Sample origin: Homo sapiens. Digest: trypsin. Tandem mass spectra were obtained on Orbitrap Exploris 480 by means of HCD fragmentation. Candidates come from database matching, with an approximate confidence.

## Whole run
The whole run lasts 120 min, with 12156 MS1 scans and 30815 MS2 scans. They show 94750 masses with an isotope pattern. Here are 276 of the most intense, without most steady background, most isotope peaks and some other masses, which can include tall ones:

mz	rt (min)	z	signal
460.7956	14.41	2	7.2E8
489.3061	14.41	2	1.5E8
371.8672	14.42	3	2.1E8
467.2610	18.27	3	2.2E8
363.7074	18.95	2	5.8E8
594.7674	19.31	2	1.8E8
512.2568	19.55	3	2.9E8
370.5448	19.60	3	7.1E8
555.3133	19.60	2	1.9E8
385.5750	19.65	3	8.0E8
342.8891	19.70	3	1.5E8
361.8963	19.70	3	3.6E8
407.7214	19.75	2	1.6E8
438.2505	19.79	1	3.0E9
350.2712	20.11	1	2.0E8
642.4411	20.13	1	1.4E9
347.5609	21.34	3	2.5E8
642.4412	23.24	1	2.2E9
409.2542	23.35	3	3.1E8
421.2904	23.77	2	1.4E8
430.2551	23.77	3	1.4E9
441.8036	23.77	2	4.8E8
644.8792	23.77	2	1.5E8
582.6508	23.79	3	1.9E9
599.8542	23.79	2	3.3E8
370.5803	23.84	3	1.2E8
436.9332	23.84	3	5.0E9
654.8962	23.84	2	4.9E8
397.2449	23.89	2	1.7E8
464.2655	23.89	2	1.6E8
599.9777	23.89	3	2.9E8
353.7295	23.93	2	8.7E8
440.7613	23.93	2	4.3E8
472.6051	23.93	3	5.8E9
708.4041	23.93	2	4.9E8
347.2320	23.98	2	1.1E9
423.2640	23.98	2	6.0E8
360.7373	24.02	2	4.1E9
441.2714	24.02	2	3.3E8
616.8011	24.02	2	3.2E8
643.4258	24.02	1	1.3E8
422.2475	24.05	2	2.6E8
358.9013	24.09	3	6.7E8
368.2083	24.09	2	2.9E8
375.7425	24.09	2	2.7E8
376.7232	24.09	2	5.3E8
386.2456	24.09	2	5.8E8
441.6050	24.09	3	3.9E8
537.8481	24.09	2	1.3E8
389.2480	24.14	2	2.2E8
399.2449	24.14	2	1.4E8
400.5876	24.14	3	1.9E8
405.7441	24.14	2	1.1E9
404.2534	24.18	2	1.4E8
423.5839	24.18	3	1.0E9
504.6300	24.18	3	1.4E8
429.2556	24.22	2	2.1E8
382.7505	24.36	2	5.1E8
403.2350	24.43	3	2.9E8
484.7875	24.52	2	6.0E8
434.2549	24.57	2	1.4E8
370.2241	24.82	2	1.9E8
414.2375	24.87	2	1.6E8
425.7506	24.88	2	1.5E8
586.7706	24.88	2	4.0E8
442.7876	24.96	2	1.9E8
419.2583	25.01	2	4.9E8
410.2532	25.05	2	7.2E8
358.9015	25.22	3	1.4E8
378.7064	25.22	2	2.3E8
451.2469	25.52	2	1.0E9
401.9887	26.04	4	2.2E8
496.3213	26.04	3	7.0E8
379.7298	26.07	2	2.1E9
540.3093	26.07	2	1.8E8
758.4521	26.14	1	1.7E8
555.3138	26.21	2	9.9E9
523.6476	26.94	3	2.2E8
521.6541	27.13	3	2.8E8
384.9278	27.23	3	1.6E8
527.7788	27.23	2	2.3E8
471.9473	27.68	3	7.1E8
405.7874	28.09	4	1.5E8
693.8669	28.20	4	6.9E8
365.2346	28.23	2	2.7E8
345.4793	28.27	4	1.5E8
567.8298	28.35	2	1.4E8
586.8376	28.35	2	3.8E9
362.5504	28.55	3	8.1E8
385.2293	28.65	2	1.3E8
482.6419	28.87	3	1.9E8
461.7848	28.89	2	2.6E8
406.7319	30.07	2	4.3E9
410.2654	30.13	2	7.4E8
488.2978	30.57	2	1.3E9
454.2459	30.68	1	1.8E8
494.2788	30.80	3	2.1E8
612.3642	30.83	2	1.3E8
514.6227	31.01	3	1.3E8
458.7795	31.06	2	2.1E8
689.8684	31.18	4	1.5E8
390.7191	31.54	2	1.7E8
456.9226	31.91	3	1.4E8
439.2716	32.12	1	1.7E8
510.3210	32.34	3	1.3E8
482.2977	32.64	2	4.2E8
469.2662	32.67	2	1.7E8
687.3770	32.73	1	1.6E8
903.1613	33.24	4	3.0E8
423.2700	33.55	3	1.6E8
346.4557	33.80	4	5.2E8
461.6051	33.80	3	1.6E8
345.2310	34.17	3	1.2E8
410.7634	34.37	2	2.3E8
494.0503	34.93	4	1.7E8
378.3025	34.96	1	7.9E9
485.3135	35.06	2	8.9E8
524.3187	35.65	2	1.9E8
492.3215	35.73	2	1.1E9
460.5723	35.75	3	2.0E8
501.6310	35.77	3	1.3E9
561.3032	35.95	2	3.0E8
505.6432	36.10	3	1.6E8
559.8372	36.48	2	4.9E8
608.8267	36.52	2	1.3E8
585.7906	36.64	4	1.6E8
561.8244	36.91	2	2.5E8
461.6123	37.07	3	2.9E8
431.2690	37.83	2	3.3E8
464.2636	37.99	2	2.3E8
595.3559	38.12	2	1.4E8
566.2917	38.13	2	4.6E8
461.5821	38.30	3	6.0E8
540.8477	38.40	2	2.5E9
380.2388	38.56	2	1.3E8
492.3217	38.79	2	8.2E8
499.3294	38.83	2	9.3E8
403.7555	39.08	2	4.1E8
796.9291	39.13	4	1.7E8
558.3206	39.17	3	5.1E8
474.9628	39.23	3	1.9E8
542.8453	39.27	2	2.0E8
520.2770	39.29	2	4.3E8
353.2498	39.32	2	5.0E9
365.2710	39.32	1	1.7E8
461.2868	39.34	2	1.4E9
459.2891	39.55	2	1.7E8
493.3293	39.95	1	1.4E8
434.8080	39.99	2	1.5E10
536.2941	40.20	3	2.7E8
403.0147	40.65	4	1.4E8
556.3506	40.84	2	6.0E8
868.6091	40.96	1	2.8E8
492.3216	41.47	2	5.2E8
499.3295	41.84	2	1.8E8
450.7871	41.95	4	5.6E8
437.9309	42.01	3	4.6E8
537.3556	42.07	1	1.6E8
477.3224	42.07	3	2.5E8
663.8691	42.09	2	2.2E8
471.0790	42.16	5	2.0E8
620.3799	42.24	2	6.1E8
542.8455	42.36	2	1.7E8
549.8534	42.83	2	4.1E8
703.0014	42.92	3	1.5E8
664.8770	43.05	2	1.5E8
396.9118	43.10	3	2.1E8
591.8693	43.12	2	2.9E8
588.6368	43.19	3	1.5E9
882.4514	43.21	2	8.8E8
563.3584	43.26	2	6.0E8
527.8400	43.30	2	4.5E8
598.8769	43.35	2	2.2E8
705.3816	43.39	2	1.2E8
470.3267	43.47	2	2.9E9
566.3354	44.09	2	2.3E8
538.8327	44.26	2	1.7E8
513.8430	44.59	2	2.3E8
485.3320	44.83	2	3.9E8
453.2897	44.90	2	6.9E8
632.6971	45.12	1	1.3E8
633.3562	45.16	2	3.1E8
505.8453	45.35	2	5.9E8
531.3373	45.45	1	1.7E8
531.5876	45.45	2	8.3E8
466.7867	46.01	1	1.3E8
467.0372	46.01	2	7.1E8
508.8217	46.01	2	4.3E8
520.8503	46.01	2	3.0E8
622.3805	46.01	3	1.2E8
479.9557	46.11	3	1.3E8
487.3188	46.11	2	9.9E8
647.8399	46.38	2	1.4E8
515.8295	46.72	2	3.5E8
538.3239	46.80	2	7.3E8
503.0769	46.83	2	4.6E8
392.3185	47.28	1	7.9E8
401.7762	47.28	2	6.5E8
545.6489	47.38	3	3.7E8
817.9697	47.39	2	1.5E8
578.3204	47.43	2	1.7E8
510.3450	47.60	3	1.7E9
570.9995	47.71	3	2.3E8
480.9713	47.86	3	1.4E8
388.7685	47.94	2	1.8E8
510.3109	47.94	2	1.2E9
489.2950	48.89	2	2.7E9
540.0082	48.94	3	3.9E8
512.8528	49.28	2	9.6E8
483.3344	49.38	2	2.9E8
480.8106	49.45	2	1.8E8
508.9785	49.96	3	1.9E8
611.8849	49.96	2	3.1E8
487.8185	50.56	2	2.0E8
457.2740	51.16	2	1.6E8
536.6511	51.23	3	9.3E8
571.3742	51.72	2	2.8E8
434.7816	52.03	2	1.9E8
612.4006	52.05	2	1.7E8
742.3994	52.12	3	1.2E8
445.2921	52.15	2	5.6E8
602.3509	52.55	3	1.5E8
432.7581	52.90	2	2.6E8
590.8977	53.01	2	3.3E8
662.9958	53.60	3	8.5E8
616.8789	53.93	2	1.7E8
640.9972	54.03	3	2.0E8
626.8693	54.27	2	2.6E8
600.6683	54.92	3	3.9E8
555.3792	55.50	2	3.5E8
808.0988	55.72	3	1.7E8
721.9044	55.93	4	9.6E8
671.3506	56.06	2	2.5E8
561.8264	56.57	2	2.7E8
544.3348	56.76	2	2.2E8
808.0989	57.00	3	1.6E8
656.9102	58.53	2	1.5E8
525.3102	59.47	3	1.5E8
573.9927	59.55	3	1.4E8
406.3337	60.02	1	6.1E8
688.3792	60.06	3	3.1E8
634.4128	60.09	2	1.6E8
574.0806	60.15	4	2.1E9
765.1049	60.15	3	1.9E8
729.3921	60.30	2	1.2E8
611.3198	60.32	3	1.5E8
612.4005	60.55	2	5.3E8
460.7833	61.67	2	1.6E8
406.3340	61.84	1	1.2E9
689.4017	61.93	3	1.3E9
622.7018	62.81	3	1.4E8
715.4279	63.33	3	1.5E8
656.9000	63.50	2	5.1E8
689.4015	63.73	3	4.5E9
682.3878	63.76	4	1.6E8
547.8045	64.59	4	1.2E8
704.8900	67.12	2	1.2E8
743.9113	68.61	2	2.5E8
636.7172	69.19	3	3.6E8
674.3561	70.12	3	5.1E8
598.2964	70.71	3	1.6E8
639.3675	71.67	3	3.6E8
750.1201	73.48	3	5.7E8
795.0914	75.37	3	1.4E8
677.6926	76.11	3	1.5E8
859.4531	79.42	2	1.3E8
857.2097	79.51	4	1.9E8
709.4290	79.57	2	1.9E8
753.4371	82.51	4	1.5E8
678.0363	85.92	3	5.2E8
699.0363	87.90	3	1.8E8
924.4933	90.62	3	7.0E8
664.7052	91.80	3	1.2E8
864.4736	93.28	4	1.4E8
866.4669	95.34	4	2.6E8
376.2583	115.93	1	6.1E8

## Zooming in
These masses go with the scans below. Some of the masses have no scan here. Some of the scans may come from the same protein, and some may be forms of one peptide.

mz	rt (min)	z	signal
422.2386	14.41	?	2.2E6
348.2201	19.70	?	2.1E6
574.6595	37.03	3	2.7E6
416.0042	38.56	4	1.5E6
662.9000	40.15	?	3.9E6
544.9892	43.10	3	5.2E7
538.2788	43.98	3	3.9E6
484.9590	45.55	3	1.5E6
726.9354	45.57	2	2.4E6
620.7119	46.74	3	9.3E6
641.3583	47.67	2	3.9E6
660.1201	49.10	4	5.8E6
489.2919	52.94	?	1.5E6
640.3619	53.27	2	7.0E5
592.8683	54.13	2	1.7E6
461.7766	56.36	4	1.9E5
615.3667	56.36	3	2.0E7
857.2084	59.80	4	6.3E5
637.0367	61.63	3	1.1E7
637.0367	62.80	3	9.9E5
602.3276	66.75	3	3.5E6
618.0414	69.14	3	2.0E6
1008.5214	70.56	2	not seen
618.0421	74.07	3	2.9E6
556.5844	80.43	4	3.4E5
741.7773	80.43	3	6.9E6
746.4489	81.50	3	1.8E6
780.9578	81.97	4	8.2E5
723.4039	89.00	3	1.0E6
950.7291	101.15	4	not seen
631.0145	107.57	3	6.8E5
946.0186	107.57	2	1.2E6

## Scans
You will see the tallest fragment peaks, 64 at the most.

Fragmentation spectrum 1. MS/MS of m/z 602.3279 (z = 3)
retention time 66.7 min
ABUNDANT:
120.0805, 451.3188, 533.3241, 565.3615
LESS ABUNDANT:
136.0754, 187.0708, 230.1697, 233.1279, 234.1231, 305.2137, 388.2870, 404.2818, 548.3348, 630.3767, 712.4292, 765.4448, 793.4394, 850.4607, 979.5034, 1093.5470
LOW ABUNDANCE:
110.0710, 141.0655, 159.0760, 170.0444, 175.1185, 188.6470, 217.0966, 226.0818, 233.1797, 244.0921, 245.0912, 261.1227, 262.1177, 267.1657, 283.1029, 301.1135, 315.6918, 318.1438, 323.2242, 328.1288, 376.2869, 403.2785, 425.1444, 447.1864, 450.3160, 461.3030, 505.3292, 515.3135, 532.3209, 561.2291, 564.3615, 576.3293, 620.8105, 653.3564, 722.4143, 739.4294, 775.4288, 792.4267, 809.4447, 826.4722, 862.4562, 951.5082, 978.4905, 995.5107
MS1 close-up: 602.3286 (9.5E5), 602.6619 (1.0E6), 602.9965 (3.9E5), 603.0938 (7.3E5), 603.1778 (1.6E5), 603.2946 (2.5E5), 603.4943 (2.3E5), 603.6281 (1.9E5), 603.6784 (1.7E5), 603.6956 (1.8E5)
Match: (tmtpro)-VEPYGENFNK(tmtpro)
Posterior probability: 99%
From: Apolipoprotein A-IV (APOA4, P06727)
Matched peaks: {"immonium F": 120.0805, "immonium Y": 136.0754, "internal GE-CO": 159.0760, "internal GE": 187.0708, "internal EN-H2O": 226.0818, "internal PY-CO": 233.1279, "internal NF-CO": 234.1231, "internal EN": 244.0921, "internal PY": 261.1227, "internal NF": 262.1177, "internal GEN-H2O": 283.1029, "internal GEN": 301.1135, "tag ion": 305.2137, "internal PYG": 318.1438, "a1+": 376.2869, "b1+": 404.2818, "internal EPYG": 447.1864, "y1+": 451.3188, "a2+": 505.3292, "b2-H2O+": 515.3135, "b2+": 533.3241, "y2-NH3+": 548.3348, "internal PYGEN": 561.2291, "y2+": 565.3615, "b3+": 630.3767, "y3+": 712.4292, "a4+": 765.4448, "b4-H2O+": 775.4288, "b4+": 793.4394, "y4-NH3+": 809.4447, "y4+": 826.4722, "b5+": 850.4607, "a6+": 951.5082, "b6+": 979.5034, "y6-NH3+": 995.5107, "b7+": 1093.5470}

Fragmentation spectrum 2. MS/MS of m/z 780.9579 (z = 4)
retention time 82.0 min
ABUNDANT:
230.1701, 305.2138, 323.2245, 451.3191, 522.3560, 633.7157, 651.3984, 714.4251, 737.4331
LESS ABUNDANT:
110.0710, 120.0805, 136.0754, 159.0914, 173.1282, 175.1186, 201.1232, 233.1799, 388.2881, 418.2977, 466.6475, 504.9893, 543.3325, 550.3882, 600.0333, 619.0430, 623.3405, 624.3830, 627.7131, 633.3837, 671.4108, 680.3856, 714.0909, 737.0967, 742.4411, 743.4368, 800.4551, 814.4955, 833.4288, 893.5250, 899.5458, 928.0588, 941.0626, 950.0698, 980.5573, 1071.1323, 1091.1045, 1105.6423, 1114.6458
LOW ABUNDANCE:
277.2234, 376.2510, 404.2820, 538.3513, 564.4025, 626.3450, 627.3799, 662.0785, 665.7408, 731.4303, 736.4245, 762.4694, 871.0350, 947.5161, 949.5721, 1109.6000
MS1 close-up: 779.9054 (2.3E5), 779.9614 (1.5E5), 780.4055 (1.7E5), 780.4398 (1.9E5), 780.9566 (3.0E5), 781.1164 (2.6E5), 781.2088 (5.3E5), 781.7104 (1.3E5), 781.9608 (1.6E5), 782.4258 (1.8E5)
Match: no reliable match

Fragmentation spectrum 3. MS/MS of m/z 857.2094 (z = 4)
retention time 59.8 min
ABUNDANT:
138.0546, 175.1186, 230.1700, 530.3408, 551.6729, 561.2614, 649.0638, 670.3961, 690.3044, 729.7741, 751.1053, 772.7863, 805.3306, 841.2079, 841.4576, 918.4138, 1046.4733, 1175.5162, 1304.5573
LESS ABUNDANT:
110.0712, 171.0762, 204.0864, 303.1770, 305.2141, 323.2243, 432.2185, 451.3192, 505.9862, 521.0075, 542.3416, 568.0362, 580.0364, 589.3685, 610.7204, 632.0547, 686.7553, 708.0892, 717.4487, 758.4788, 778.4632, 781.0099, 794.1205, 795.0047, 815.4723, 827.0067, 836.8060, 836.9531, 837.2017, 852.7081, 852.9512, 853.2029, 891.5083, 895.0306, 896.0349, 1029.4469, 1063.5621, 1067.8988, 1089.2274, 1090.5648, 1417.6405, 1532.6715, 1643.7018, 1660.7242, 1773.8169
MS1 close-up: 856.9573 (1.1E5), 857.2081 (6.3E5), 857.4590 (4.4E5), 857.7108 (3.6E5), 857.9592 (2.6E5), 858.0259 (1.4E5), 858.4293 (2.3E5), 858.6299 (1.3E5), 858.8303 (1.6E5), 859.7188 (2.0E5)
Match: (tmtpro)-K(tmtpro)K(tmtpro)M(ox)QAHIQDLEEQLDEEEGAR
Posterior probability: 99%
From: Myosin-10 (MYH10, P35580)
Matched peaks: {"immonium H": 110.0712, "y1+": 175.1186, "y3+": 303.1770, "tag ion": 305.2141, "y4+": 432.2185, "b5+++": 505.9862, "b6+++": 551.6729, "y5+": 561.2614, "b7+++": 589.3685, "b8+++": 632.0547, "b9+++": 670.3961, "y6+": 690.3044, "b10+++": 708.0892, "b11+++": 751.1053, "b5++": 758.4788, "b12+++": 794.1205, "y7+": 805.3306, "b6++": 827.0067, "b13+++": 836.8060, "prec-CH4SO++++": 841.2079, "prec-CH4SO++++ iso1": 841.4576, "prec-H2O++++": 852.7081, "prec-NH3++++": 852.9512, "prec-NH3++++ iso1": 853.2029, "y8+": 918.4138, "y9-NH3+": 1029.4469, "y9+": 1046.4733, "y10+": 1175.5162, "y11+": 1304.5573, "y12+": 1417.6405, "y13+": 1532.6715, "y14-NH3+": 1643.7018, "y14+": 1660.7242, "y15+": 1773.8169}

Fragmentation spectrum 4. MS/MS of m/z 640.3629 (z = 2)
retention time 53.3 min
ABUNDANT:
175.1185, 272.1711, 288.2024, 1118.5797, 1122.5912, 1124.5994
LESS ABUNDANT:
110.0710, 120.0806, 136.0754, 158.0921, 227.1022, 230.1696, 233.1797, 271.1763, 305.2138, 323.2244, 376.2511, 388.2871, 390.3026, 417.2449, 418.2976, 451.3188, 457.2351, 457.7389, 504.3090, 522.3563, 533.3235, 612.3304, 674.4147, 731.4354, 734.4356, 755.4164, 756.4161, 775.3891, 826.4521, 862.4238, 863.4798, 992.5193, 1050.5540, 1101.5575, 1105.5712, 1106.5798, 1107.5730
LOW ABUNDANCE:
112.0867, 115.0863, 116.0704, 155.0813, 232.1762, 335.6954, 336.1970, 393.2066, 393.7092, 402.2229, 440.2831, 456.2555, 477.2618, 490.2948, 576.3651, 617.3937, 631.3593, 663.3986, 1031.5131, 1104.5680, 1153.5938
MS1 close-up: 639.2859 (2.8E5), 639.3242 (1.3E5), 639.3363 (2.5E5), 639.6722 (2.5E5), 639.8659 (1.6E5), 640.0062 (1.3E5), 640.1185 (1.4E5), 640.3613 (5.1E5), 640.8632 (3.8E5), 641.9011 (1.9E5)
Match: (tmtpro)-ISASAEELR
Posterior probability: 99%
From: Apolipoprotein A-IV (APOA4, P06727)
Matched peaks: {"immonium R-NH3": 112.0867, "y1-NH3+": 158.0921, "y1+": 175.1185, "y2-NH3+": 271.1763, "y2+": 288.2024, "tag ion": 305.2138, "a1+": 390.3026, "y3+": 417.2449, "b1+": 418.2976, "b3+": 576.3651, "prec-H2O++": 631.3593, "b4+": 663.3986, "b5+": 734.4356, "y7+": 775.3891, "y8+": 862.4238, "b6+": 863.4798, "b7+": 992.5193}

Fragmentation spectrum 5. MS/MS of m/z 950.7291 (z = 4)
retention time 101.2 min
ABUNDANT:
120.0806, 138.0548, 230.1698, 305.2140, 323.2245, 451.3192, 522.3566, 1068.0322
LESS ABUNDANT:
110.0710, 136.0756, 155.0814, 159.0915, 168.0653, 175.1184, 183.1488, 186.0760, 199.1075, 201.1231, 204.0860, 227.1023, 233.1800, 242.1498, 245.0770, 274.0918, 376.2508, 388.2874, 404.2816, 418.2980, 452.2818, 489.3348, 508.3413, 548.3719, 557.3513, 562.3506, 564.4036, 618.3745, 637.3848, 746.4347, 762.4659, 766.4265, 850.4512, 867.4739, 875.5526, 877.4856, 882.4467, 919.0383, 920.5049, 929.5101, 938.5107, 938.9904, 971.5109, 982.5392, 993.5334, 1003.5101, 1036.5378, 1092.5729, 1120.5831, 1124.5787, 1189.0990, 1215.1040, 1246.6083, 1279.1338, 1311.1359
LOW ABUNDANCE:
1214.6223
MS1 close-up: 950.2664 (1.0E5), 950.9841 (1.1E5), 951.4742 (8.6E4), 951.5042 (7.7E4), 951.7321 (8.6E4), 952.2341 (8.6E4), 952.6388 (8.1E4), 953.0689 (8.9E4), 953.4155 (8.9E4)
Match: (tmtpro)-ALEQQVEEM(ox)RTQLEELEDELQATEDAK(tmtpro)
Posterior probability: 99%
From: Myosin-10 (MYH10, P35580)
Matched peaks: {"tag ion": 305.2140, "b1+": 376.2508, "y1+": 451.3192, "b2+": 489.3348, "y2+": 522.3566, "b3+": 618.3745, "y3+": 637.3848, "b4+": 746.4347, "y4+": 766.4265, "y5-NH3+": 850.4512, "y5+": 867.4739, "b12++": 882.4467, "y6-H2O+": 920.5049, "y6+": 938.5107, "b13++": 938.9904, "b14++": 1003.5101, "b15++": 1068.0322, "b16++": 1124.5787, "b17++": 1189.0990, "b8-NH3+": 1214.6223, "b18++": 1246.6083, "b19++": 1311.1359}

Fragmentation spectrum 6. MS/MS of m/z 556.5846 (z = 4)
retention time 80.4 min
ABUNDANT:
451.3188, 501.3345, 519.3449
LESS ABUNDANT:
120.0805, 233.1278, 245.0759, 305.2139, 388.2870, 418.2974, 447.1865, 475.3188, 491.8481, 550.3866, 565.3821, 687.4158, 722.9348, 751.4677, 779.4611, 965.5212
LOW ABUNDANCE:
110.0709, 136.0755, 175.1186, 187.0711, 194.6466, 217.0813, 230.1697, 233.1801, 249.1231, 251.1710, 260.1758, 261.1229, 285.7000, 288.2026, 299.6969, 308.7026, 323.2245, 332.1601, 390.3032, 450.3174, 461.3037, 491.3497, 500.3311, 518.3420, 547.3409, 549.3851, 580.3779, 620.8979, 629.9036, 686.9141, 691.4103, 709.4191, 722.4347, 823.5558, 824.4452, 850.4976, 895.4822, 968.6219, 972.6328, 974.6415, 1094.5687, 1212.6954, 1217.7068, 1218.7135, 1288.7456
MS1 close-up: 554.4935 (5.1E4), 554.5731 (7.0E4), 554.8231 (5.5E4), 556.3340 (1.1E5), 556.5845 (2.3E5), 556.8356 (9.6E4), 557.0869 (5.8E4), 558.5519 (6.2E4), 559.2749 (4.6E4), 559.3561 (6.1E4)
Match: (tmtpro)-LTPYADEFK(tmtpro)VK(tmtpro)
Posterior probability: 99%
From: Apolipoprotein A-IV (APOA4, P06727)
Matched peaks: {"immonium F": 120.0805, "immonium Y": 136.0755, "internal AD": 187.0711, "internal DE-CO": 217.0813, "internal PY-CO": 233.1278, "internal DE": 245.0759, "internal PY": 261.1229, "tag ion": 305.2139, "internal PYA": 332.1601, "a1+": 390.3032, "b1+": 418.2974, "internal PYAD": 447.1865, "y1+": 451.3188, "a2+": 491.3497, "y3++": 491.8481, "b2-H2O+": 501.3345, "b2+": 519.3449, "y2+": 550.3866, "y4++": 565.3821, "internal FK(tmtpro)": 580.3779, "y5-H2O++": 620.8979, "y5++": 629.9036, "y6++": 687.4158, "internal EFK(tmtpro)-H2O": 691.4103, "internal EFK(tmtpro)": 709.4191, "y7++": 722.9348, "a4+": 751.4677, "b4+": 779.4611, "internal DEFK(tmtpro)": 824.4452, "b5+": 850.4976, "b6+": 965.5212, "b7+": 1094.5687}

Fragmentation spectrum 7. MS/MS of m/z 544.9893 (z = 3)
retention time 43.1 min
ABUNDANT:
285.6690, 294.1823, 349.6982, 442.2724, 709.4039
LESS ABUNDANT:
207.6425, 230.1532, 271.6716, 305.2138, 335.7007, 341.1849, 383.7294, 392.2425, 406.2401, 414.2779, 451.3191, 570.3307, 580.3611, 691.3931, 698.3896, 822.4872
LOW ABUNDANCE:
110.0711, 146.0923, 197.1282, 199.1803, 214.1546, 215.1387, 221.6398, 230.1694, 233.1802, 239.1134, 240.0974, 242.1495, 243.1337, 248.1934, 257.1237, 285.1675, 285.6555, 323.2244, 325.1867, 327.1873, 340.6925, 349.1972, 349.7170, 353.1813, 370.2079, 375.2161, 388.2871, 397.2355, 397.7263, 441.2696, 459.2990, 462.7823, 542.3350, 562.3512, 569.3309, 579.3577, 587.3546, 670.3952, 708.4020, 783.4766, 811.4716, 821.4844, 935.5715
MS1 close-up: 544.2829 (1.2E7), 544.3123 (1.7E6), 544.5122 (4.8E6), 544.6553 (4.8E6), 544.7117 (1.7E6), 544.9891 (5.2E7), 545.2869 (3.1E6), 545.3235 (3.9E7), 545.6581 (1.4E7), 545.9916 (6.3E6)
Match: (tmtpro)-HQQLLEEK(tmtpro)
Posterior probability: 99%
From: Myosin-10 (MYH10, P35580)
Matched peaks: {"immonium H": 110.0711, "internal QL-CO": 214.1546, "internal LE-CO": 215.1387, "b1++": 221.6398, "internal QL": 242.1495, "internal LE": 243.1337, "internal QQ": 257.1237, "b2++": 285.6690, "tag ion": 305.2138, "b3-H2O++": 340.6925, "b3-NH3++": 341.1849, "b3++": 349.6982, "internal QQL": 370.2079, "b4-H2O++": 397.2355, "b4-NH3++": 397.7263, "b4++": 406.2401, "a1+": 414.2779, "b1+": 442.2724, "y1+": 451.3191, "b5++": 462.7823, "a2+": 542.3350, "y2-H2O+": 562.3512, "b2+": 570.3307, "y2+": 580.3611, "a3+": 670.3952, "y3-H2O+": 691.3931, "b3+": 698.3896, "y3+": 709.4039, "a4+": 783.4766, "b4+": 811.4716, "y4+": 822.4872, "y5+": 935.5715}

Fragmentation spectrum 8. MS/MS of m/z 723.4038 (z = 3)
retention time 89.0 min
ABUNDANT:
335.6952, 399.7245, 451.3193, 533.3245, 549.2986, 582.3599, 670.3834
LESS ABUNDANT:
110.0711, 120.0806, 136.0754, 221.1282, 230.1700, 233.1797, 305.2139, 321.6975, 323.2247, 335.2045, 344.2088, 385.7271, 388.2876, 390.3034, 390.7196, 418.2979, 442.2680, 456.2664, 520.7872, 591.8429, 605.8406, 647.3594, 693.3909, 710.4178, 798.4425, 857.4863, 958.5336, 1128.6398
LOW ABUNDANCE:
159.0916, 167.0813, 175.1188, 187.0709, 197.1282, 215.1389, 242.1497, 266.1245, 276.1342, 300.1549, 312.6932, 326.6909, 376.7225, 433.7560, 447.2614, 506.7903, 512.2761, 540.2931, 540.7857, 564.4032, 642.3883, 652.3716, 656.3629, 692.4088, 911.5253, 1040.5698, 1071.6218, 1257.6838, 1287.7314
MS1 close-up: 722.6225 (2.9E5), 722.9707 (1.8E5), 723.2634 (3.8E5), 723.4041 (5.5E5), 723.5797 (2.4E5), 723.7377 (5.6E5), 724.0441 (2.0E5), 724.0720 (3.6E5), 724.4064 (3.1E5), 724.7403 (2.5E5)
Match: (tmtpro)-LN(deam)HQLEGLTFQMK(tmtpro)
Posterior probability: 99%
From: Apolipoprotein A-IV (APOA4, P06727)
Matched peaks: {"immonium H": 110.0711, "immonium F": 120.0806, "internal EG": 187.0709, "internal LT-H2O": 197.1282, "internal LT": 215.1389, "internal QL": 242.1497, "internal HQ": 266.1245, "internal FQ": 276.1342, "internal LEG": 300.1549, "tag ion": 305.2139, "b3-H2O++": 326.6909, "b3++": 335.6952, "a1+": 390.3034, "b4-H2O++": 390.7196, "b4++": 399.7245, "b1+": 418.2979, "b5-H2O++": 447.2614, "y1+": 451.3193, "b5++": 456.2664, "b6-NH3++": 512.2761, "b6++": 520.7872, "b2+": 533.3245, "b7-H2O++": 540.2931, "b7-NH3++": 540.7857, "b7++": 549.2986, "y2+": 582.3599, "b8++": 605.8406, "a3+": 642.3883, "b9-H2O++": 647.3594, "b3-H2O+": 652.3716, "b9++": 656.3629, "b3+": 670.3834, "y3-H2O+": 692.4088, "y3-NH3+": 693.3909, "y3+": 710.4178, "b4+": 798.4425, "y4+": 857.4863, "b5+": 911.5253, "y5+": 958.5336, "b6+": 1040.5698, "y6+": 1071.6218, "y7+": 1128.6398, "y8+": 1257.6838}

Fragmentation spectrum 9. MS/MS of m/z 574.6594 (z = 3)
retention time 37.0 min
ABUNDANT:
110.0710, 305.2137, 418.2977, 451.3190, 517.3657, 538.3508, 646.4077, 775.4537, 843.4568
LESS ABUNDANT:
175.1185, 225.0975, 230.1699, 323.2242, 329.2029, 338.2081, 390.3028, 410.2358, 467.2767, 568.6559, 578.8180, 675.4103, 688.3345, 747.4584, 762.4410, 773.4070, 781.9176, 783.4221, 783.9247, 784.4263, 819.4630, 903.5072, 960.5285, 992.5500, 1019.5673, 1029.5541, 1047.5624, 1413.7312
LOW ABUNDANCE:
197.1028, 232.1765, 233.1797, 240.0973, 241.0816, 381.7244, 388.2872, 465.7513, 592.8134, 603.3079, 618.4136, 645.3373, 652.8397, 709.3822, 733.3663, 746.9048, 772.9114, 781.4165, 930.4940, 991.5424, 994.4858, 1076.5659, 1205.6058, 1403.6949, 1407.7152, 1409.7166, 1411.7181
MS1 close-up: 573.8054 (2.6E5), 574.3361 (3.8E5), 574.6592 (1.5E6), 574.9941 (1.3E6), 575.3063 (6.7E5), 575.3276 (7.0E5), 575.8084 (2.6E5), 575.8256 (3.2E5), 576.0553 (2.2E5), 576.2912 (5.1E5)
Match: (tmtpro)-LVQ(deam)EQGSHSK(tmtpro)
Posterior probability: 99%
From: Myosin-10 (MYH10, P35580)
Matched peaks: {"immonium H": 110.0710, "internal SH-CO": 197.1028, "internal SH": 225.0975, "tag ion": 305.2137, "y3-H2O++": 329.2029, "y3++": 338.2081, "y4++": 381.7244, "a1+": 390.3028, "y5++": 410.2358, "b1+": 418.2977, "y1+": 451.3190, "y6-NH3++": 465.7513, "b2+": 517.3657, "y2+": 538.3508, "prec-H2O+++": 568.6559, "b8++": 592.8134, "y8++": 603.3079, "a3+": 618.4136, "b3+": 646.4077, "y9++": 652.8397, "y3+": 675.4103, "a4+": 747.4584, "y4+": 762.4410, "b4+": 775.4537, "y5+": 819.4630, "b5+": 903.5072, "y6-NH3+": 930.4940, "b6+": 960.5285, "a7+": 1019.5673, "b7-H2O+": 1029.5541, "b7+": 1047.5624, "y7+": 1076.5659, "y8+": 1205.6058}

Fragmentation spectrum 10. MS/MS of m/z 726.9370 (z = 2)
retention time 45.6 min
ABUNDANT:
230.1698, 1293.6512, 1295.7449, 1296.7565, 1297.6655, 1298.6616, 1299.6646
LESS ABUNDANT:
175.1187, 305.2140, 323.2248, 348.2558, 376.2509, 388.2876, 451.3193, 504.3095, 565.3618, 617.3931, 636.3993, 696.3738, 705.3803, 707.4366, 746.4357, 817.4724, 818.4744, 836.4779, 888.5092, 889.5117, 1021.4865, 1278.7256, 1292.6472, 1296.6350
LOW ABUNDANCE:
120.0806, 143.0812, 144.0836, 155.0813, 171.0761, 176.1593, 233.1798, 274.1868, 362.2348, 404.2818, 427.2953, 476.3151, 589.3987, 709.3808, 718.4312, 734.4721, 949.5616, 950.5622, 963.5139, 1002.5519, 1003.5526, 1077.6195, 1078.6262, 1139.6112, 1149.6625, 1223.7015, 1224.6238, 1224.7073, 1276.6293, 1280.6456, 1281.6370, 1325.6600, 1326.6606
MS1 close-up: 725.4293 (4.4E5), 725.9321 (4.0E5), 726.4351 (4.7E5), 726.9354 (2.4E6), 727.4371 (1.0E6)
Match: (tmtpro)-AQIEAANK(tmtpro)
Posterior probability: 99%
From: Myosin-10 (MYH10, P35580)
Matched peaks: {"tag ion": 305.2140, "a1+": 348.2558, "b1+": 376.2509, "y1+": 451.3193, "a2+": 476.3151, "b2+": 504.3095, "y2+": 565.3618, "a3+": 589.3987, "b3+": 617.3931, "y3+": 636.3993, "y4+": 707.4366, "b4+": 746.4357, "b5+": 817.4724, "y5-H2O+": 818.4744, "y5+": 836.4779, "b6+": 888.5092, "y6+": 949.5616, "b7+": 1002.5519, "b7+ iso1": 1003.5526, "y7+": 1077.6195}

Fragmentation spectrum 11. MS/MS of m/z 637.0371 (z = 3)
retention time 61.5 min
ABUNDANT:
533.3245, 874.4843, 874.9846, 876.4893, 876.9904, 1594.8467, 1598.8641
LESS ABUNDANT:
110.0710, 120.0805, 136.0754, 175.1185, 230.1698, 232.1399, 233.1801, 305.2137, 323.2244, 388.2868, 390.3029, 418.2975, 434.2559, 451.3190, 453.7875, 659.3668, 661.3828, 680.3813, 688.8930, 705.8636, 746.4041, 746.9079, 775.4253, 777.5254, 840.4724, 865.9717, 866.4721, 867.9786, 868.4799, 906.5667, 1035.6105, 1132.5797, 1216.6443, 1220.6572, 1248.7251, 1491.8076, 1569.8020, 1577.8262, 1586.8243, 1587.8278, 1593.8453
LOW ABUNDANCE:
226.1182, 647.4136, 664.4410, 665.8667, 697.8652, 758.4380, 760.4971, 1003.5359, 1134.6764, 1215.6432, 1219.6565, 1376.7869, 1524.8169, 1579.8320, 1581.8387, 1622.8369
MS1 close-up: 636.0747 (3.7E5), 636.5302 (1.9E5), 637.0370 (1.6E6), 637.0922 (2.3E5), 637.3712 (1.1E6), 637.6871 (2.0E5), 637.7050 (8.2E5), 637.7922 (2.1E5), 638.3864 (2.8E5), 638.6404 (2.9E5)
Match: (tmtpro)-IDQNVEELK(tmtpro)GR
Posterior probability: 99%
From: Apolipoprotein A-IV (APOA4, P06727)
Matched peaks: {"y1+": 175.1185, "y2+": 232.1399, "tag ion": 305.2137, "a1+": 390.3029, "b1+": 418.2975, "y5++": 453.7875, "b2+": 533.3245, "y3-NH3+": 647.4136, "b3+": 661.3828, "y3+": 664.4410, "y9-NH3++": 680.3813, "y9++": 688.8930, "y10++": 746.4041, "y10++ iso1": 746.9079, "y4-NH3+": 760.4971, "b4+": 775.4253, "y4+": 777.5254, "y5+": 906.5667, "b6+": 1003.5359, "y6+": 1035.6105, "b7+": 1132.5797, "y7+": 1134.6764, "y8+": 1248.7251, "y9+": 1376.7869, "y10+": 1491.8076}

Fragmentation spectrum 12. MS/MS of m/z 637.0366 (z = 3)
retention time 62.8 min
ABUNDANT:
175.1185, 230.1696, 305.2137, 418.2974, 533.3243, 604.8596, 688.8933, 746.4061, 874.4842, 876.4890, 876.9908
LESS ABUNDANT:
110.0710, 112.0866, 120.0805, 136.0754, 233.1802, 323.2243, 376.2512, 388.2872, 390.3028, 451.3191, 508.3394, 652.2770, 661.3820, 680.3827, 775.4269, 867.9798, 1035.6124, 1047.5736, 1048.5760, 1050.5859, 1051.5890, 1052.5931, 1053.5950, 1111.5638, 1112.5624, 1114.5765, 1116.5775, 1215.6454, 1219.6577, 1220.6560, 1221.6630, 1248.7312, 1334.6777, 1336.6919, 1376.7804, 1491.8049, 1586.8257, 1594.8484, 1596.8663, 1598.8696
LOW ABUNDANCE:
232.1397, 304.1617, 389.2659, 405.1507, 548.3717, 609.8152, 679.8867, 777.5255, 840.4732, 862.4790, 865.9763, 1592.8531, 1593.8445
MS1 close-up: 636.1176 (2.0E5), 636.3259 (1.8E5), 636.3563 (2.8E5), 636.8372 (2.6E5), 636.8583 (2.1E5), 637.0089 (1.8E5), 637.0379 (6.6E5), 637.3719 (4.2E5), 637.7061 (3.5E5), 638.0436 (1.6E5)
The same precursor as scan 11. Shared peaks include that scan's y2+, y4+, y6+, y8+, y9+, y9++, y10+ and y10++.
Match: (tmtpro)-IDQNVEELK(tmtpro)GR
Posterior probability: 99%
From: Apolipoprotein A-IV (APOA4, P06727)
Matched peaks: {"immonium R-NH3": 112.0866, "y1+": 175.1185, "y2+": 232.1397, "tag ion": 305.2137, "y4++": 389.2659, "a1+": 390.3028, "b1+": 418.2974, "b2+": 533.3243, "b3+": 661.3820, "y9-H2O++": 679.8867, "y9-NH3++": 680.3827, "y9++": 688.8933, "y10++": 746.4061, "b4+": 775.4269, "y4+": 777.5255, "y6+": 1035.6124, "b7-H2O+": 1114.5765, "y8+": 1248.7312, "y9+": 1376.7804, "y10+": 1491.8049}

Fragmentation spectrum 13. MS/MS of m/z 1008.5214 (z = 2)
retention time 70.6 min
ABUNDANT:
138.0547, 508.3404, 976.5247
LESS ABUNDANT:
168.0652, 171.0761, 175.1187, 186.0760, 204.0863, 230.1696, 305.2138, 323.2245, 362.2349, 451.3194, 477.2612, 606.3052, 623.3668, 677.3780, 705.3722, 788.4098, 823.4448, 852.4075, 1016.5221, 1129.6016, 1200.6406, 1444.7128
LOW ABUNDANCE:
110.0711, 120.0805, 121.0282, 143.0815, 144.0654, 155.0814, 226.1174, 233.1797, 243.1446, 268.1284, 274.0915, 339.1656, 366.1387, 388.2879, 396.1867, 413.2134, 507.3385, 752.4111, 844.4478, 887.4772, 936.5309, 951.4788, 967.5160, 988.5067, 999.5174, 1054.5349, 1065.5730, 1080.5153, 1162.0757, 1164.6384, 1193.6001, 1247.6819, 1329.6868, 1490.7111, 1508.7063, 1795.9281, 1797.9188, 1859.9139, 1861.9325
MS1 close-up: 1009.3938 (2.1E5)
Match: (tmtpro)-GDEVM(ox)VELAEN(deam)GK(tmtpro)
Posterior probability: 99%
From: Myosin-10 (MYH10, P35580)
Matched peaks: {"tag ion": 305.2138, "b1+": 362.2349, "y1+": 451.3194, "b2+": 477.2612, "y2+": 508.3404, "b3+": 606.3052, "y3+": 623.3668, "a4+": 677.3780, "b4+": 705.3722, "y4+": 752.4111, "b5-CH4SO+": 788.4098, "y5+": 823.4448, "b5+": 852.4075, "b6-CH4SO+": 887.4772, "y6+": 936.5309, "b6+": 951.4788, "prec-CH4SO++": 976.5247, "prec-H2O++": 999.5174, "b7-CH4SO+": 1016.5221, "y7+": 1065.5730, "b7+": 1080.5153, "b8-CH4SO+": 1129.6016, "y8+": 1164.6384, "b8+": 1193.6001, "b9-CH4SO+": 1200.6406, "y9-CH4SO+": 1247.6819, "b10-CH4SO+": 1329.6868, "b11-CH4SO+": 1444.7128, "b11+": 1508.7063}

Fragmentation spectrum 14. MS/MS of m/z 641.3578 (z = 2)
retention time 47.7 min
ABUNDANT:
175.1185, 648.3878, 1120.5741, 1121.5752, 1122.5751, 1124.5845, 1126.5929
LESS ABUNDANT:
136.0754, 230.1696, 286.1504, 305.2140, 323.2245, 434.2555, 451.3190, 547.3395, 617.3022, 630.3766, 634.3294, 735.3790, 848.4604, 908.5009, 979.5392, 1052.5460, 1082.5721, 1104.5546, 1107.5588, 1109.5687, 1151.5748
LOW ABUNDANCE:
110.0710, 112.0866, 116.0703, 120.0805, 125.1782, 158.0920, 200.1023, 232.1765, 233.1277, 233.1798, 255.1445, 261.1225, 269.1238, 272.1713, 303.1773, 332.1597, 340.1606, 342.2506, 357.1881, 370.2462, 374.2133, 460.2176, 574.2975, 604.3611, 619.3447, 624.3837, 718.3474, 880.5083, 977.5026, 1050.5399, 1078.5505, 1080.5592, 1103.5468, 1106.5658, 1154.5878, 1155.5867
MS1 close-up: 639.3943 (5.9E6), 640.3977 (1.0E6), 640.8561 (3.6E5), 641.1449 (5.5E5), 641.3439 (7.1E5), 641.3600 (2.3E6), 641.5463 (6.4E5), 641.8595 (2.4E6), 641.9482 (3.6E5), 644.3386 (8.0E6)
Match: (tmtpro)-Q(deam)LTPYAQR
Posterior probability: 99%
From: Apolipoprotein A-IV (APOA4, P06727)
Matched peaks: {"immonium R-NH3": 112.0866, "immonium Y": 136.0754, "y1-NH3+": 158.0920, "y1+": 175.1185, "y2-NH3+": 286.1504, "y2+": 303.1773, "tag ion": 305.2140, "internal PYA": 332.1597, "y3-NH3+": 357.1881, "y3+": 374.2133, "b1+": 434.2555, "internal PYAQ": 460.2176, "b2+": 547.3395, "y5-NH3+": 617.3022, "b3-H2O+": 630.3766, "y5+": 634.3294, "b3+": 648.3878, "y6-NH3+": 718.3474, "y6+": 735.3790, "y7+": 848.4604, "a5+": 880.5083, "b5+": 908.5009, "b6+": 979.5392}

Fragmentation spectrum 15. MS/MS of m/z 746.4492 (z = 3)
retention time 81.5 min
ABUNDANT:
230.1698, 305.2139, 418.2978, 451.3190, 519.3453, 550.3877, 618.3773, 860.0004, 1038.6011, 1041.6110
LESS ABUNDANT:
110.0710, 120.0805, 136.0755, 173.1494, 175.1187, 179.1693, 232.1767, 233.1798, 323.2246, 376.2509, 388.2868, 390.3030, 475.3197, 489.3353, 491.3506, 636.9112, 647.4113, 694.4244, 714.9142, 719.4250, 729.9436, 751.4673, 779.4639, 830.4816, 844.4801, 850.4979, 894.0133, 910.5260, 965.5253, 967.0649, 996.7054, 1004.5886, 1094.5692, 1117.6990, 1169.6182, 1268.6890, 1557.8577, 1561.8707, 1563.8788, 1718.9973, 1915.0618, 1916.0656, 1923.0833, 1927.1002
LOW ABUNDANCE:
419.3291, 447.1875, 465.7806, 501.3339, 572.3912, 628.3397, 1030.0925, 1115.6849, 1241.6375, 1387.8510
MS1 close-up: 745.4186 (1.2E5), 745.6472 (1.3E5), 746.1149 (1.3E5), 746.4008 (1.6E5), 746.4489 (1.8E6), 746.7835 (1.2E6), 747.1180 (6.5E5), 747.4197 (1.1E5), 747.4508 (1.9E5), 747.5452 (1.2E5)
Match: none found

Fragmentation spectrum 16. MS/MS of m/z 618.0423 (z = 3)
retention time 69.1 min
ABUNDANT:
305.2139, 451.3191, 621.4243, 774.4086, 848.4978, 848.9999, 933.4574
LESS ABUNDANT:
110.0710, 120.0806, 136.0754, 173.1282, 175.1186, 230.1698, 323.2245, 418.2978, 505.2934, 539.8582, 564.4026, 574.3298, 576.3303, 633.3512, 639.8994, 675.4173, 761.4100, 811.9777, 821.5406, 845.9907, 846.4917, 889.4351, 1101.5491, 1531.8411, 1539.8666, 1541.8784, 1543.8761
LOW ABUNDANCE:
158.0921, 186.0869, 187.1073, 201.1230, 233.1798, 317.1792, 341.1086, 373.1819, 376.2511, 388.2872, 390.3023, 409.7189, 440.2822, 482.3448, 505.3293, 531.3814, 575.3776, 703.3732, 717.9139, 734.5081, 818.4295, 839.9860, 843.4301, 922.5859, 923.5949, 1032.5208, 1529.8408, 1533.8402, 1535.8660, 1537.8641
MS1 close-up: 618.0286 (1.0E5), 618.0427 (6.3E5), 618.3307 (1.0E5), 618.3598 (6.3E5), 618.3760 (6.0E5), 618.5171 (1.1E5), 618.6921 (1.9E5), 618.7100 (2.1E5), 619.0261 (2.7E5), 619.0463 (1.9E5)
Match: (tmtpro)-LLK(tmtpro)DAEALSQR
Posterior probability: 99%
From: Myosin-10 (MYH10, P35580)
Matched peaks: {"y1-NH3+": 158.0921, "y1+": 175.1186, "tag ion": 305.2139, "y3-NH3+": 373.1819, "a1+": 390.3023, "b1+": 418.2978, "b3++": 482.3448, "b2+": 531.3814, "b4++": 539.8582, "y5+": 574.3298, "b5++": 575.3776, "b6++": 639.8994, "b7++": 675.4173, "y6+": 703.3732, "y10++": 717.9139, "y7+": 774.4086, "y8+": 889.4351}

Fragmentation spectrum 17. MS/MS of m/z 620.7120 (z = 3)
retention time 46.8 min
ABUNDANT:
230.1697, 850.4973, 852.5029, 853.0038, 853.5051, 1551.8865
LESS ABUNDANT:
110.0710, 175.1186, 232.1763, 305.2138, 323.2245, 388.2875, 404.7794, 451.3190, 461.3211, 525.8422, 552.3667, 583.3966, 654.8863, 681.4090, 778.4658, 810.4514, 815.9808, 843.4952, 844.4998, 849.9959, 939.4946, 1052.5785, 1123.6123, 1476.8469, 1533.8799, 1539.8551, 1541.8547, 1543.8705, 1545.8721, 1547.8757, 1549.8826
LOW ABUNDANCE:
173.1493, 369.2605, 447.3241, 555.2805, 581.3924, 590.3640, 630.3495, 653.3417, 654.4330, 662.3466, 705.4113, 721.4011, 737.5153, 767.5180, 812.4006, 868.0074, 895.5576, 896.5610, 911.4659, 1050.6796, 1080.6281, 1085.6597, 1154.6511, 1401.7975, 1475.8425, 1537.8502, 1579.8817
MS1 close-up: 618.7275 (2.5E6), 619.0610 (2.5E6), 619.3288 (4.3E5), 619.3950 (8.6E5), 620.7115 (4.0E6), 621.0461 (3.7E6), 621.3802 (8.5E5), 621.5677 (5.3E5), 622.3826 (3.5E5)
Match: (tmtpro)-K(tmtpro)ALEEETK(tmtpro)
Posterior probability: 99%
From: Myosin-10 (MYH10, P35580)
Matched peaks: {"tag ion": 305.2138, "b1++": 369.2605, "b2++": 404.7794, "y1+": 451.3190, "b3++": 461.3211, "b4++": 525.8422, "y2+": 552.3667, "b5++": 590.3640, "b6++": 654.8863, "y3+": 681.4090, "b7++": 705.4113, "b1+": 737.5153, "y4+": 810.4514, "y5+": 939.4946, "b4+": 1050.6796, "y6+": 1052.5785, "y7+": 1123.6123}

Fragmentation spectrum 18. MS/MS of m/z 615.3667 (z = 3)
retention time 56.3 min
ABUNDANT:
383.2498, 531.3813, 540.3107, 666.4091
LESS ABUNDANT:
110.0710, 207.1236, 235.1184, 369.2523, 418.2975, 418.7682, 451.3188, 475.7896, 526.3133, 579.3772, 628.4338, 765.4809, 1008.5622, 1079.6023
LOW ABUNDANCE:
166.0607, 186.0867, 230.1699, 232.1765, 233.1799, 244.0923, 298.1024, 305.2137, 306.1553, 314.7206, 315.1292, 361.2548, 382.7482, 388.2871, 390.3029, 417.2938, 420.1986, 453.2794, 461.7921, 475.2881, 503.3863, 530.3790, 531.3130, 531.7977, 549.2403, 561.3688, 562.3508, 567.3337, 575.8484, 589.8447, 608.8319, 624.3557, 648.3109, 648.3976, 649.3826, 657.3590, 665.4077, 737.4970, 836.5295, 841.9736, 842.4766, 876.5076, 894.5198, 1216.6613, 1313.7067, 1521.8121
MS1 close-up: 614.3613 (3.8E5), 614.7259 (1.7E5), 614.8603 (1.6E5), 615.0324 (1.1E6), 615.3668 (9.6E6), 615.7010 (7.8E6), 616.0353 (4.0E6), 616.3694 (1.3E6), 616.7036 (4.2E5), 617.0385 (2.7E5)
Match: (tmtpro)-LLPHANEVSQK(tmtpro)
Posterior probability: 99%
From: Apolipoprotein A-IV (APOA4, P06727)
Matched peaks: {"immonium H": 110.0710, "internal AN": 186.0867, "internal PH-CO": 207.1236, "internal PH": 235.1184, "internal NE": 244.0923, "tag ion": 305.2137, "internal PHA": 306.1553, "internal ANE": 315.1292, "b4++": 383.2498, "a1+": 390.3029, "b1+": 418.2975, "b5++": 418.7682, "internal PHAN": 420.1986, "y1+": 451.3188, "b6++": 475.7896, "a2+": 503.3863, "b2+": 531.3813, "b7-NH3++": 531.7977, "b7++": 540.3107, "internal PHANE": 549.2403, "y2-H2O+": 561.3688, "y2-NH3+": 562.3508, "y2+": 579.3772, "b8++": 589.8447, "y8++": 608.8319, "b9-H2O++": 624.3557, "b3+": 628.4338, "internal PHANEV": 648.3109, "y3-H2O+": 648.3976, "y3-NH3+": 649.3826, "y9++": 657.3590, "y3+": 666.4091, "b5+": 836.5295, "y5-H2O+": 876.5076, "y5+": 894.5198, "y6+": 1008.5622, "y8+": 1216.6613, "y9+": 1313.7067}

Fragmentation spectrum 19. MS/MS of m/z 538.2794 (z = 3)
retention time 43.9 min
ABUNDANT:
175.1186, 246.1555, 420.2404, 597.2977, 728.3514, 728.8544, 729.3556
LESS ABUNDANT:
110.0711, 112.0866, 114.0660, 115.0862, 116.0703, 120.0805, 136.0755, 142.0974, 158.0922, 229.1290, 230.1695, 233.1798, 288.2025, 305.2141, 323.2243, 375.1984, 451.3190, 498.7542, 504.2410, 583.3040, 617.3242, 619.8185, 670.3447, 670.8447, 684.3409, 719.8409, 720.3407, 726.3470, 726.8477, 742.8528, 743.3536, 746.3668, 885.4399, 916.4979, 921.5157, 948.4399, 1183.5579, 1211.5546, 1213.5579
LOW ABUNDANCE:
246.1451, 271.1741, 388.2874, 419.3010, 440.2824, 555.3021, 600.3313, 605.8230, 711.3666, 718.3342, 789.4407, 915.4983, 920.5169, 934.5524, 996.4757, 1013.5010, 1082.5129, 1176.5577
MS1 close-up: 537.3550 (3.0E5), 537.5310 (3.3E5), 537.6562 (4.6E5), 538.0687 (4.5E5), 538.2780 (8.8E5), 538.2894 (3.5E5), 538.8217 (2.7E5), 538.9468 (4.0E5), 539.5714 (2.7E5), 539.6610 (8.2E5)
Match: (tmtpro)-DYQRELEEAR
Posterior probability: 99%
From: Myosin-10 (MYH10, P35580)
Matched peaks: {"immonium R-NH3": 112.0866, "immonium Y": 136.0755, "y1-NH3+": 158.0922, "y1+": 175.1186, "y2-NH3+": 229.1290, "y2+": 246.1555, "tag ion": 305.2141, "y3+": 375.1984, "b1+": 420.2404, "b5++": 498.7542, "y4+": 504.2410, "b6++": 555.3021, "b2+": 583.3040, "y9++": 597.2977, "y5+": 617.3242, "b7++": 619.8185, "b8++": 684.3409, "b3+": 711.3666, "y6-H2O+": 728.3514, "y6+": 746.3668, "y7-NH3+": 885.4399, "y8-NH3+": 1013.5010, "y9-NH3+": 1176.5577}

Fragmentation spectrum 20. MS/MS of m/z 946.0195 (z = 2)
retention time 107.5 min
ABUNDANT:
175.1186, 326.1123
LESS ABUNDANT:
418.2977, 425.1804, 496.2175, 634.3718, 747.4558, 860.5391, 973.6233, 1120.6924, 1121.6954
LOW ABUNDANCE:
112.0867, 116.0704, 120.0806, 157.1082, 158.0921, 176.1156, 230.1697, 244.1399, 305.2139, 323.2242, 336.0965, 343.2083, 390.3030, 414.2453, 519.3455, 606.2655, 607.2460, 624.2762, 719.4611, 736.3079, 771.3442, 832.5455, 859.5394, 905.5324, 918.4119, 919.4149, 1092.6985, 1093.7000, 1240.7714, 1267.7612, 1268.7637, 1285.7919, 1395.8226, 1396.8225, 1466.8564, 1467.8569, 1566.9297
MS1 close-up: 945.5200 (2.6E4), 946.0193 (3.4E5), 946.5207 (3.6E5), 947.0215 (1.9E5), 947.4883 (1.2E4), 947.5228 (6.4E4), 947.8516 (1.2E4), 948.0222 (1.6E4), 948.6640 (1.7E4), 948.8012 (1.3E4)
Match: (tmtpro)-ITDIIIFFQAVC(triox)R
Posterior probability: 90%
From: Myosin-10 (MYH10, P35580)
Matched peaks: {"immonium R-NH3": 112.0867, "immonium F": 120.0806, "y1-H2O+": 157.1082, "y1-NH3+": 158.0921, "y1+": 175.1186, "tag ion": 305.2139, "y2+": 326.1123, "a1+": 390.3030, "b1+": 418.2977, "y3+": 425.1804, "y4+": 496.2175, "b2+": 519.3455, "y5-NH3+": 607.2460, "y5+": 624.2762, "b3+": 634.3718, "a4+": 719.4611, "b4+": 747.4558, "y6+": 771.3442, "a5+": 832.5455, "b5+": 860.5391, "y7+": 918.4119, "y7+ iso1": 919.4149, "b6+": 973.6233, "a7+": 1092.6985, "a7+ iso1": 1093.7000, "b7+": 1120.6924, "b7+ iso1": 1121.6954, "b8+": 1267.7612, "b9+": 1395.8226, "b10+": 1466.8564}

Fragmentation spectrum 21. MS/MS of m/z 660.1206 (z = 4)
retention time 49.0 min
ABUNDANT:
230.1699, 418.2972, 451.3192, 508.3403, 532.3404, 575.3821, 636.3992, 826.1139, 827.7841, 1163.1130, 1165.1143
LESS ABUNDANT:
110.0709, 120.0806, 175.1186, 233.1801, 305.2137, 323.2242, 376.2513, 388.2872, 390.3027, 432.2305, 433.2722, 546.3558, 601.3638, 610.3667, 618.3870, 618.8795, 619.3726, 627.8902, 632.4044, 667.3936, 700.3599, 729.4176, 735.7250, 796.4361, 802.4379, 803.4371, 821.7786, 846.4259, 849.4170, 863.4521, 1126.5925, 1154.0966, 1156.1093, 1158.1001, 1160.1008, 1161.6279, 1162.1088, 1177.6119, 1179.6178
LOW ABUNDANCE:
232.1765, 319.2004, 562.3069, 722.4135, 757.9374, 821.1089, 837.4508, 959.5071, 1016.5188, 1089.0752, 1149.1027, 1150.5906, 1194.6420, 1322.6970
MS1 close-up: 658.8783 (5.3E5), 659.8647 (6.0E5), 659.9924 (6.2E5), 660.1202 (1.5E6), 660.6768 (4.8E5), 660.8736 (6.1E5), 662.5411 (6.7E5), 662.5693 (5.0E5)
Match: (tmtpro)-ASRDEIFAQSK(tmtpro)ESEK(tmtpro)
Posterior probability: 99%
From: Myosin-10 (MYH10, P35580)
Matched peaks: {"immonium F": 120.0806, "tag ion": 305.2137, "b1+": 376.2513, "b5++": 432.2305, "y1+": 451.3192, "b7++": 562.3069, "y3+": 667.3936, "y7++": 722.4135, "y8++": 757.9374, "y4+": 796.4361, "b5-NH3+": 846.4259, "b5+": 863.4521, "b6-NH3+": 959.5071, "b8-NH3+": 1177.6119, "b8+": 1194.6420, "b9+": 1322.6970}

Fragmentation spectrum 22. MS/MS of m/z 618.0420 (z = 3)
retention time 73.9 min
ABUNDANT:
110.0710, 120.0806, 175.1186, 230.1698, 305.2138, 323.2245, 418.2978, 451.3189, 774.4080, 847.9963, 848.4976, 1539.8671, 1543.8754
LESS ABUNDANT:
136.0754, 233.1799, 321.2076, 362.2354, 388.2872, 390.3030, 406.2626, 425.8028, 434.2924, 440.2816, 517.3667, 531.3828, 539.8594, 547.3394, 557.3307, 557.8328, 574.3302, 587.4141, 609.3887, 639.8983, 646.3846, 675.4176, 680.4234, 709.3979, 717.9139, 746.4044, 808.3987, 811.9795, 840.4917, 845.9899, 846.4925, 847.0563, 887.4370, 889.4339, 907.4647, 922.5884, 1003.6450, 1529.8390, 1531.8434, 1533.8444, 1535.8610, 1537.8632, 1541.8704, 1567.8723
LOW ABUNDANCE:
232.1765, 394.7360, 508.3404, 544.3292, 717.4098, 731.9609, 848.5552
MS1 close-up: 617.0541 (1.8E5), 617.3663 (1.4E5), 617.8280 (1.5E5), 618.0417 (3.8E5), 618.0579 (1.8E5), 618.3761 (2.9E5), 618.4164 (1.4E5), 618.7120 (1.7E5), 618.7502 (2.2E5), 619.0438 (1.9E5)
The same precursor as scan 16, but 5 min later. Recurring here: that scan's b4++, b6++, b7++, y1+, y5+, y7+, y8+ and y10++.
Match: (tmtpro)-LLK(tmtpro)DAEALSQR
Posterior probability: 99%
From: Myosin-10 (MYH10, P35580)
Matched peaks: {"y1+": 175.1186, "tag ion": 305.2138, "a1+": 390.3030, "b1+": 418.2978, "b2+": 531.3828, "b4++": 539.8594, "y5+": 574.3302, "b6++": 639.8983, "b7++": 675.4176, "y10-NH3++": 709.3979, "y10++": 717.9139, "b8++": 731.9609, "y7+": 774.4080, "y8+": 889.4339}

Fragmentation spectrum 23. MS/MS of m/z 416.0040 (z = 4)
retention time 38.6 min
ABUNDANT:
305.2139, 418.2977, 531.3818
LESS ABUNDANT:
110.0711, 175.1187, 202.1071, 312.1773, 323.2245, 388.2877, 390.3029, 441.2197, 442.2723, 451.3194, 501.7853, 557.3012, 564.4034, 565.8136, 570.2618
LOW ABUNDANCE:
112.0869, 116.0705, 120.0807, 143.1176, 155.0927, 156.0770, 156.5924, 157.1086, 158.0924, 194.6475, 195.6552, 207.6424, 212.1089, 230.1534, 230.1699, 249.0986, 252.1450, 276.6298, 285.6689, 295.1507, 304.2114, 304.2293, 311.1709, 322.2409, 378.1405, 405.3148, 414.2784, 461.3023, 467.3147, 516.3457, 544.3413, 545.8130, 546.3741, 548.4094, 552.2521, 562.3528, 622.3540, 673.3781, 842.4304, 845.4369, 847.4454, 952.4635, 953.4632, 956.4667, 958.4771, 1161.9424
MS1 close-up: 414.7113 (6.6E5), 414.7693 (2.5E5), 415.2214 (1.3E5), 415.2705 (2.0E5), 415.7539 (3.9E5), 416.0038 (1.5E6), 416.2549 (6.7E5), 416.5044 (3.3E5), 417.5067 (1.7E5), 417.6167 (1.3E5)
Match: (tmtpro)-LLQK(tmtpro)EEHR
Posterior probability: 99%
From: Serine/threonine-protein kinase 10 (STK10, O94804)
Matched peaks: {"immonium H": 110.0711, "immonium R-NH3": 112.0869, "y2++": 156.5924, "y1-H2O+": 157.1086, "y1-NH3+": 158.0924, "y1+": 175.1187, "y3-H2O++": 212.1089, "y4-H2O++": 276.6298, "y2-NH3+": 295.1507, "tag ion": 305.2139, "y2+": 312.1773, "a1+": 390.3029, "b1+": 418.2977, "y3+": 441.2197, "y5++": 501.7853, "b2+": 531.3818, "internal K(tmtpro)E-H2O": 544.3413, "b4++": 546.3741, "y4-H2O+": 552.2521, "y6-NH3++": 557.3012, "internal K(tmtpro)E": 562.3528, "y6++": 565.8136, "y4+": 570.2618, "y7++": 622.3540}

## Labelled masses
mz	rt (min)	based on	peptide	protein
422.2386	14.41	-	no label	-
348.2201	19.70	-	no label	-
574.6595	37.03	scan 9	(tmtpro)-LVQ(deam)EQGSHSK(tmtpro)	MYH10
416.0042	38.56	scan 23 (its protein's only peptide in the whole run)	(tmtpro)-LLQK(tmtpro)EEHR	STK10 (rests on one peptide)
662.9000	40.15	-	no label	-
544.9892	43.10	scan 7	(tmtpro)-HQQLLEEK(tmtpro)	MYH10
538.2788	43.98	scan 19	(tmtpro)-DYQRELEEAR	MYH10
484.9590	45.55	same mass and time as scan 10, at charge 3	(tmtpro)-AQIEAANK(tmtpro)	MYH10
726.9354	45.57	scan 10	(tmtpro)-AQIEAANK(tmtpro)	MYH10
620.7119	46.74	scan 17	(tmtpro)-K(tmtpro)ALEEETK(tmtpro)	MYH10
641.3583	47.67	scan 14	(tmtpro)-Q(deam)LTPYAQR	APOA4
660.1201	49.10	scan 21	(tmtpro)-ASRDEIFAQSK(tmtpro)ESEK(tmtpro)	MYH10
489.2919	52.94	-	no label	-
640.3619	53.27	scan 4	(tmtpro)-ISASAEELR	APOA4
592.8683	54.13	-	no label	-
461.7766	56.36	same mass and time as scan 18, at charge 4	(tmtpro)-LLPHANEVSQK(tmtpro)	APOA4
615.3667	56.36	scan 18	(tmtpro)-LLPHANEVSQK(tmtpro)	APOA4
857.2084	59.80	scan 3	(tmtpro)-K(tmtpro)K(tmtpro)M(ox)QAHIQDLEEQLDEEEGAR	MYH10
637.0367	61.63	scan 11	(tmtpro)-IDQNVEELK(tmtpro)GR	APOA4
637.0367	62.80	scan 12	(tmtpro)-IDQNVEELK(tmtpro)GR	APOA4
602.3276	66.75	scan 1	(tmtpro)-VEPYGENFNK(tmtpro)	APOA4
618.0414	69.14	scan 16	(tmtpro)-LLK(tmtpro)DAEALSQR	MYH10
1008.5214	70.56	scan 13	(tmtpro)-GDEVM(ox)VELAEN(deam)GK(tmtpro)	MYH10
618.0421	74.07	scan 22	(tmtpro)-LLK(tmtpro)DAEALSQR	MYH10
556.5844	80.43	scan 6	(tmtpro)-LTPYADEFK(tmtpro)VK(tmtpro)	APOA4
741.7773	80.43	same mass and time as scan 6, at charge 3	(tmtpro)-LTPYADEFK(tmtpro)VK(tmtpro)	APOA4
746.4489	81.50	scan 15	no label	-
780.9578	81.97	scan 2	no label	-
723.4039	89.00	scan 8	(tmtpro)-LN(deam)HQLEGLTFQMK(tmtpro)	APOA4
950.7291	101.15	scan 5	(tmtpro)-ALEQQVEEM(ox)RTQLEELEDELQATEDAK(tmtpro)	MYH10
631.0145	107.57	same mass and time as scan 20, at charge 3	(tmtpro)-ITDIIIFFQAVC(triox)R	MYH10
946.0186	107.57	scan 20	(tmtpro)-ITDIIIFFQAVC(triox)R	MYH10

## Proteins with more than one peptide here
- Scans 1, 4, 6, 8, 11, 12, 14 and 18: 7 peptides of Apolipoprotein A-IV (APOA4, P06727). These scans cover residues 113-123, 156-163, 190-211, 234-246, 256-264 and 307-316 of its 396 residues.
- Scans 3, 5, 7, 9, 10, 13, 16, 17, 19, 20, 21 and 22: 11 peptides of Myosin-10 (MYH10, P35580). These scans cover residues 55-67, 553-562, 786-798, 882-889, 946-966, 1181-1188, 1397-1407, 1536-1562, 1631-1638 and 1656-1680 of its 1976 residues.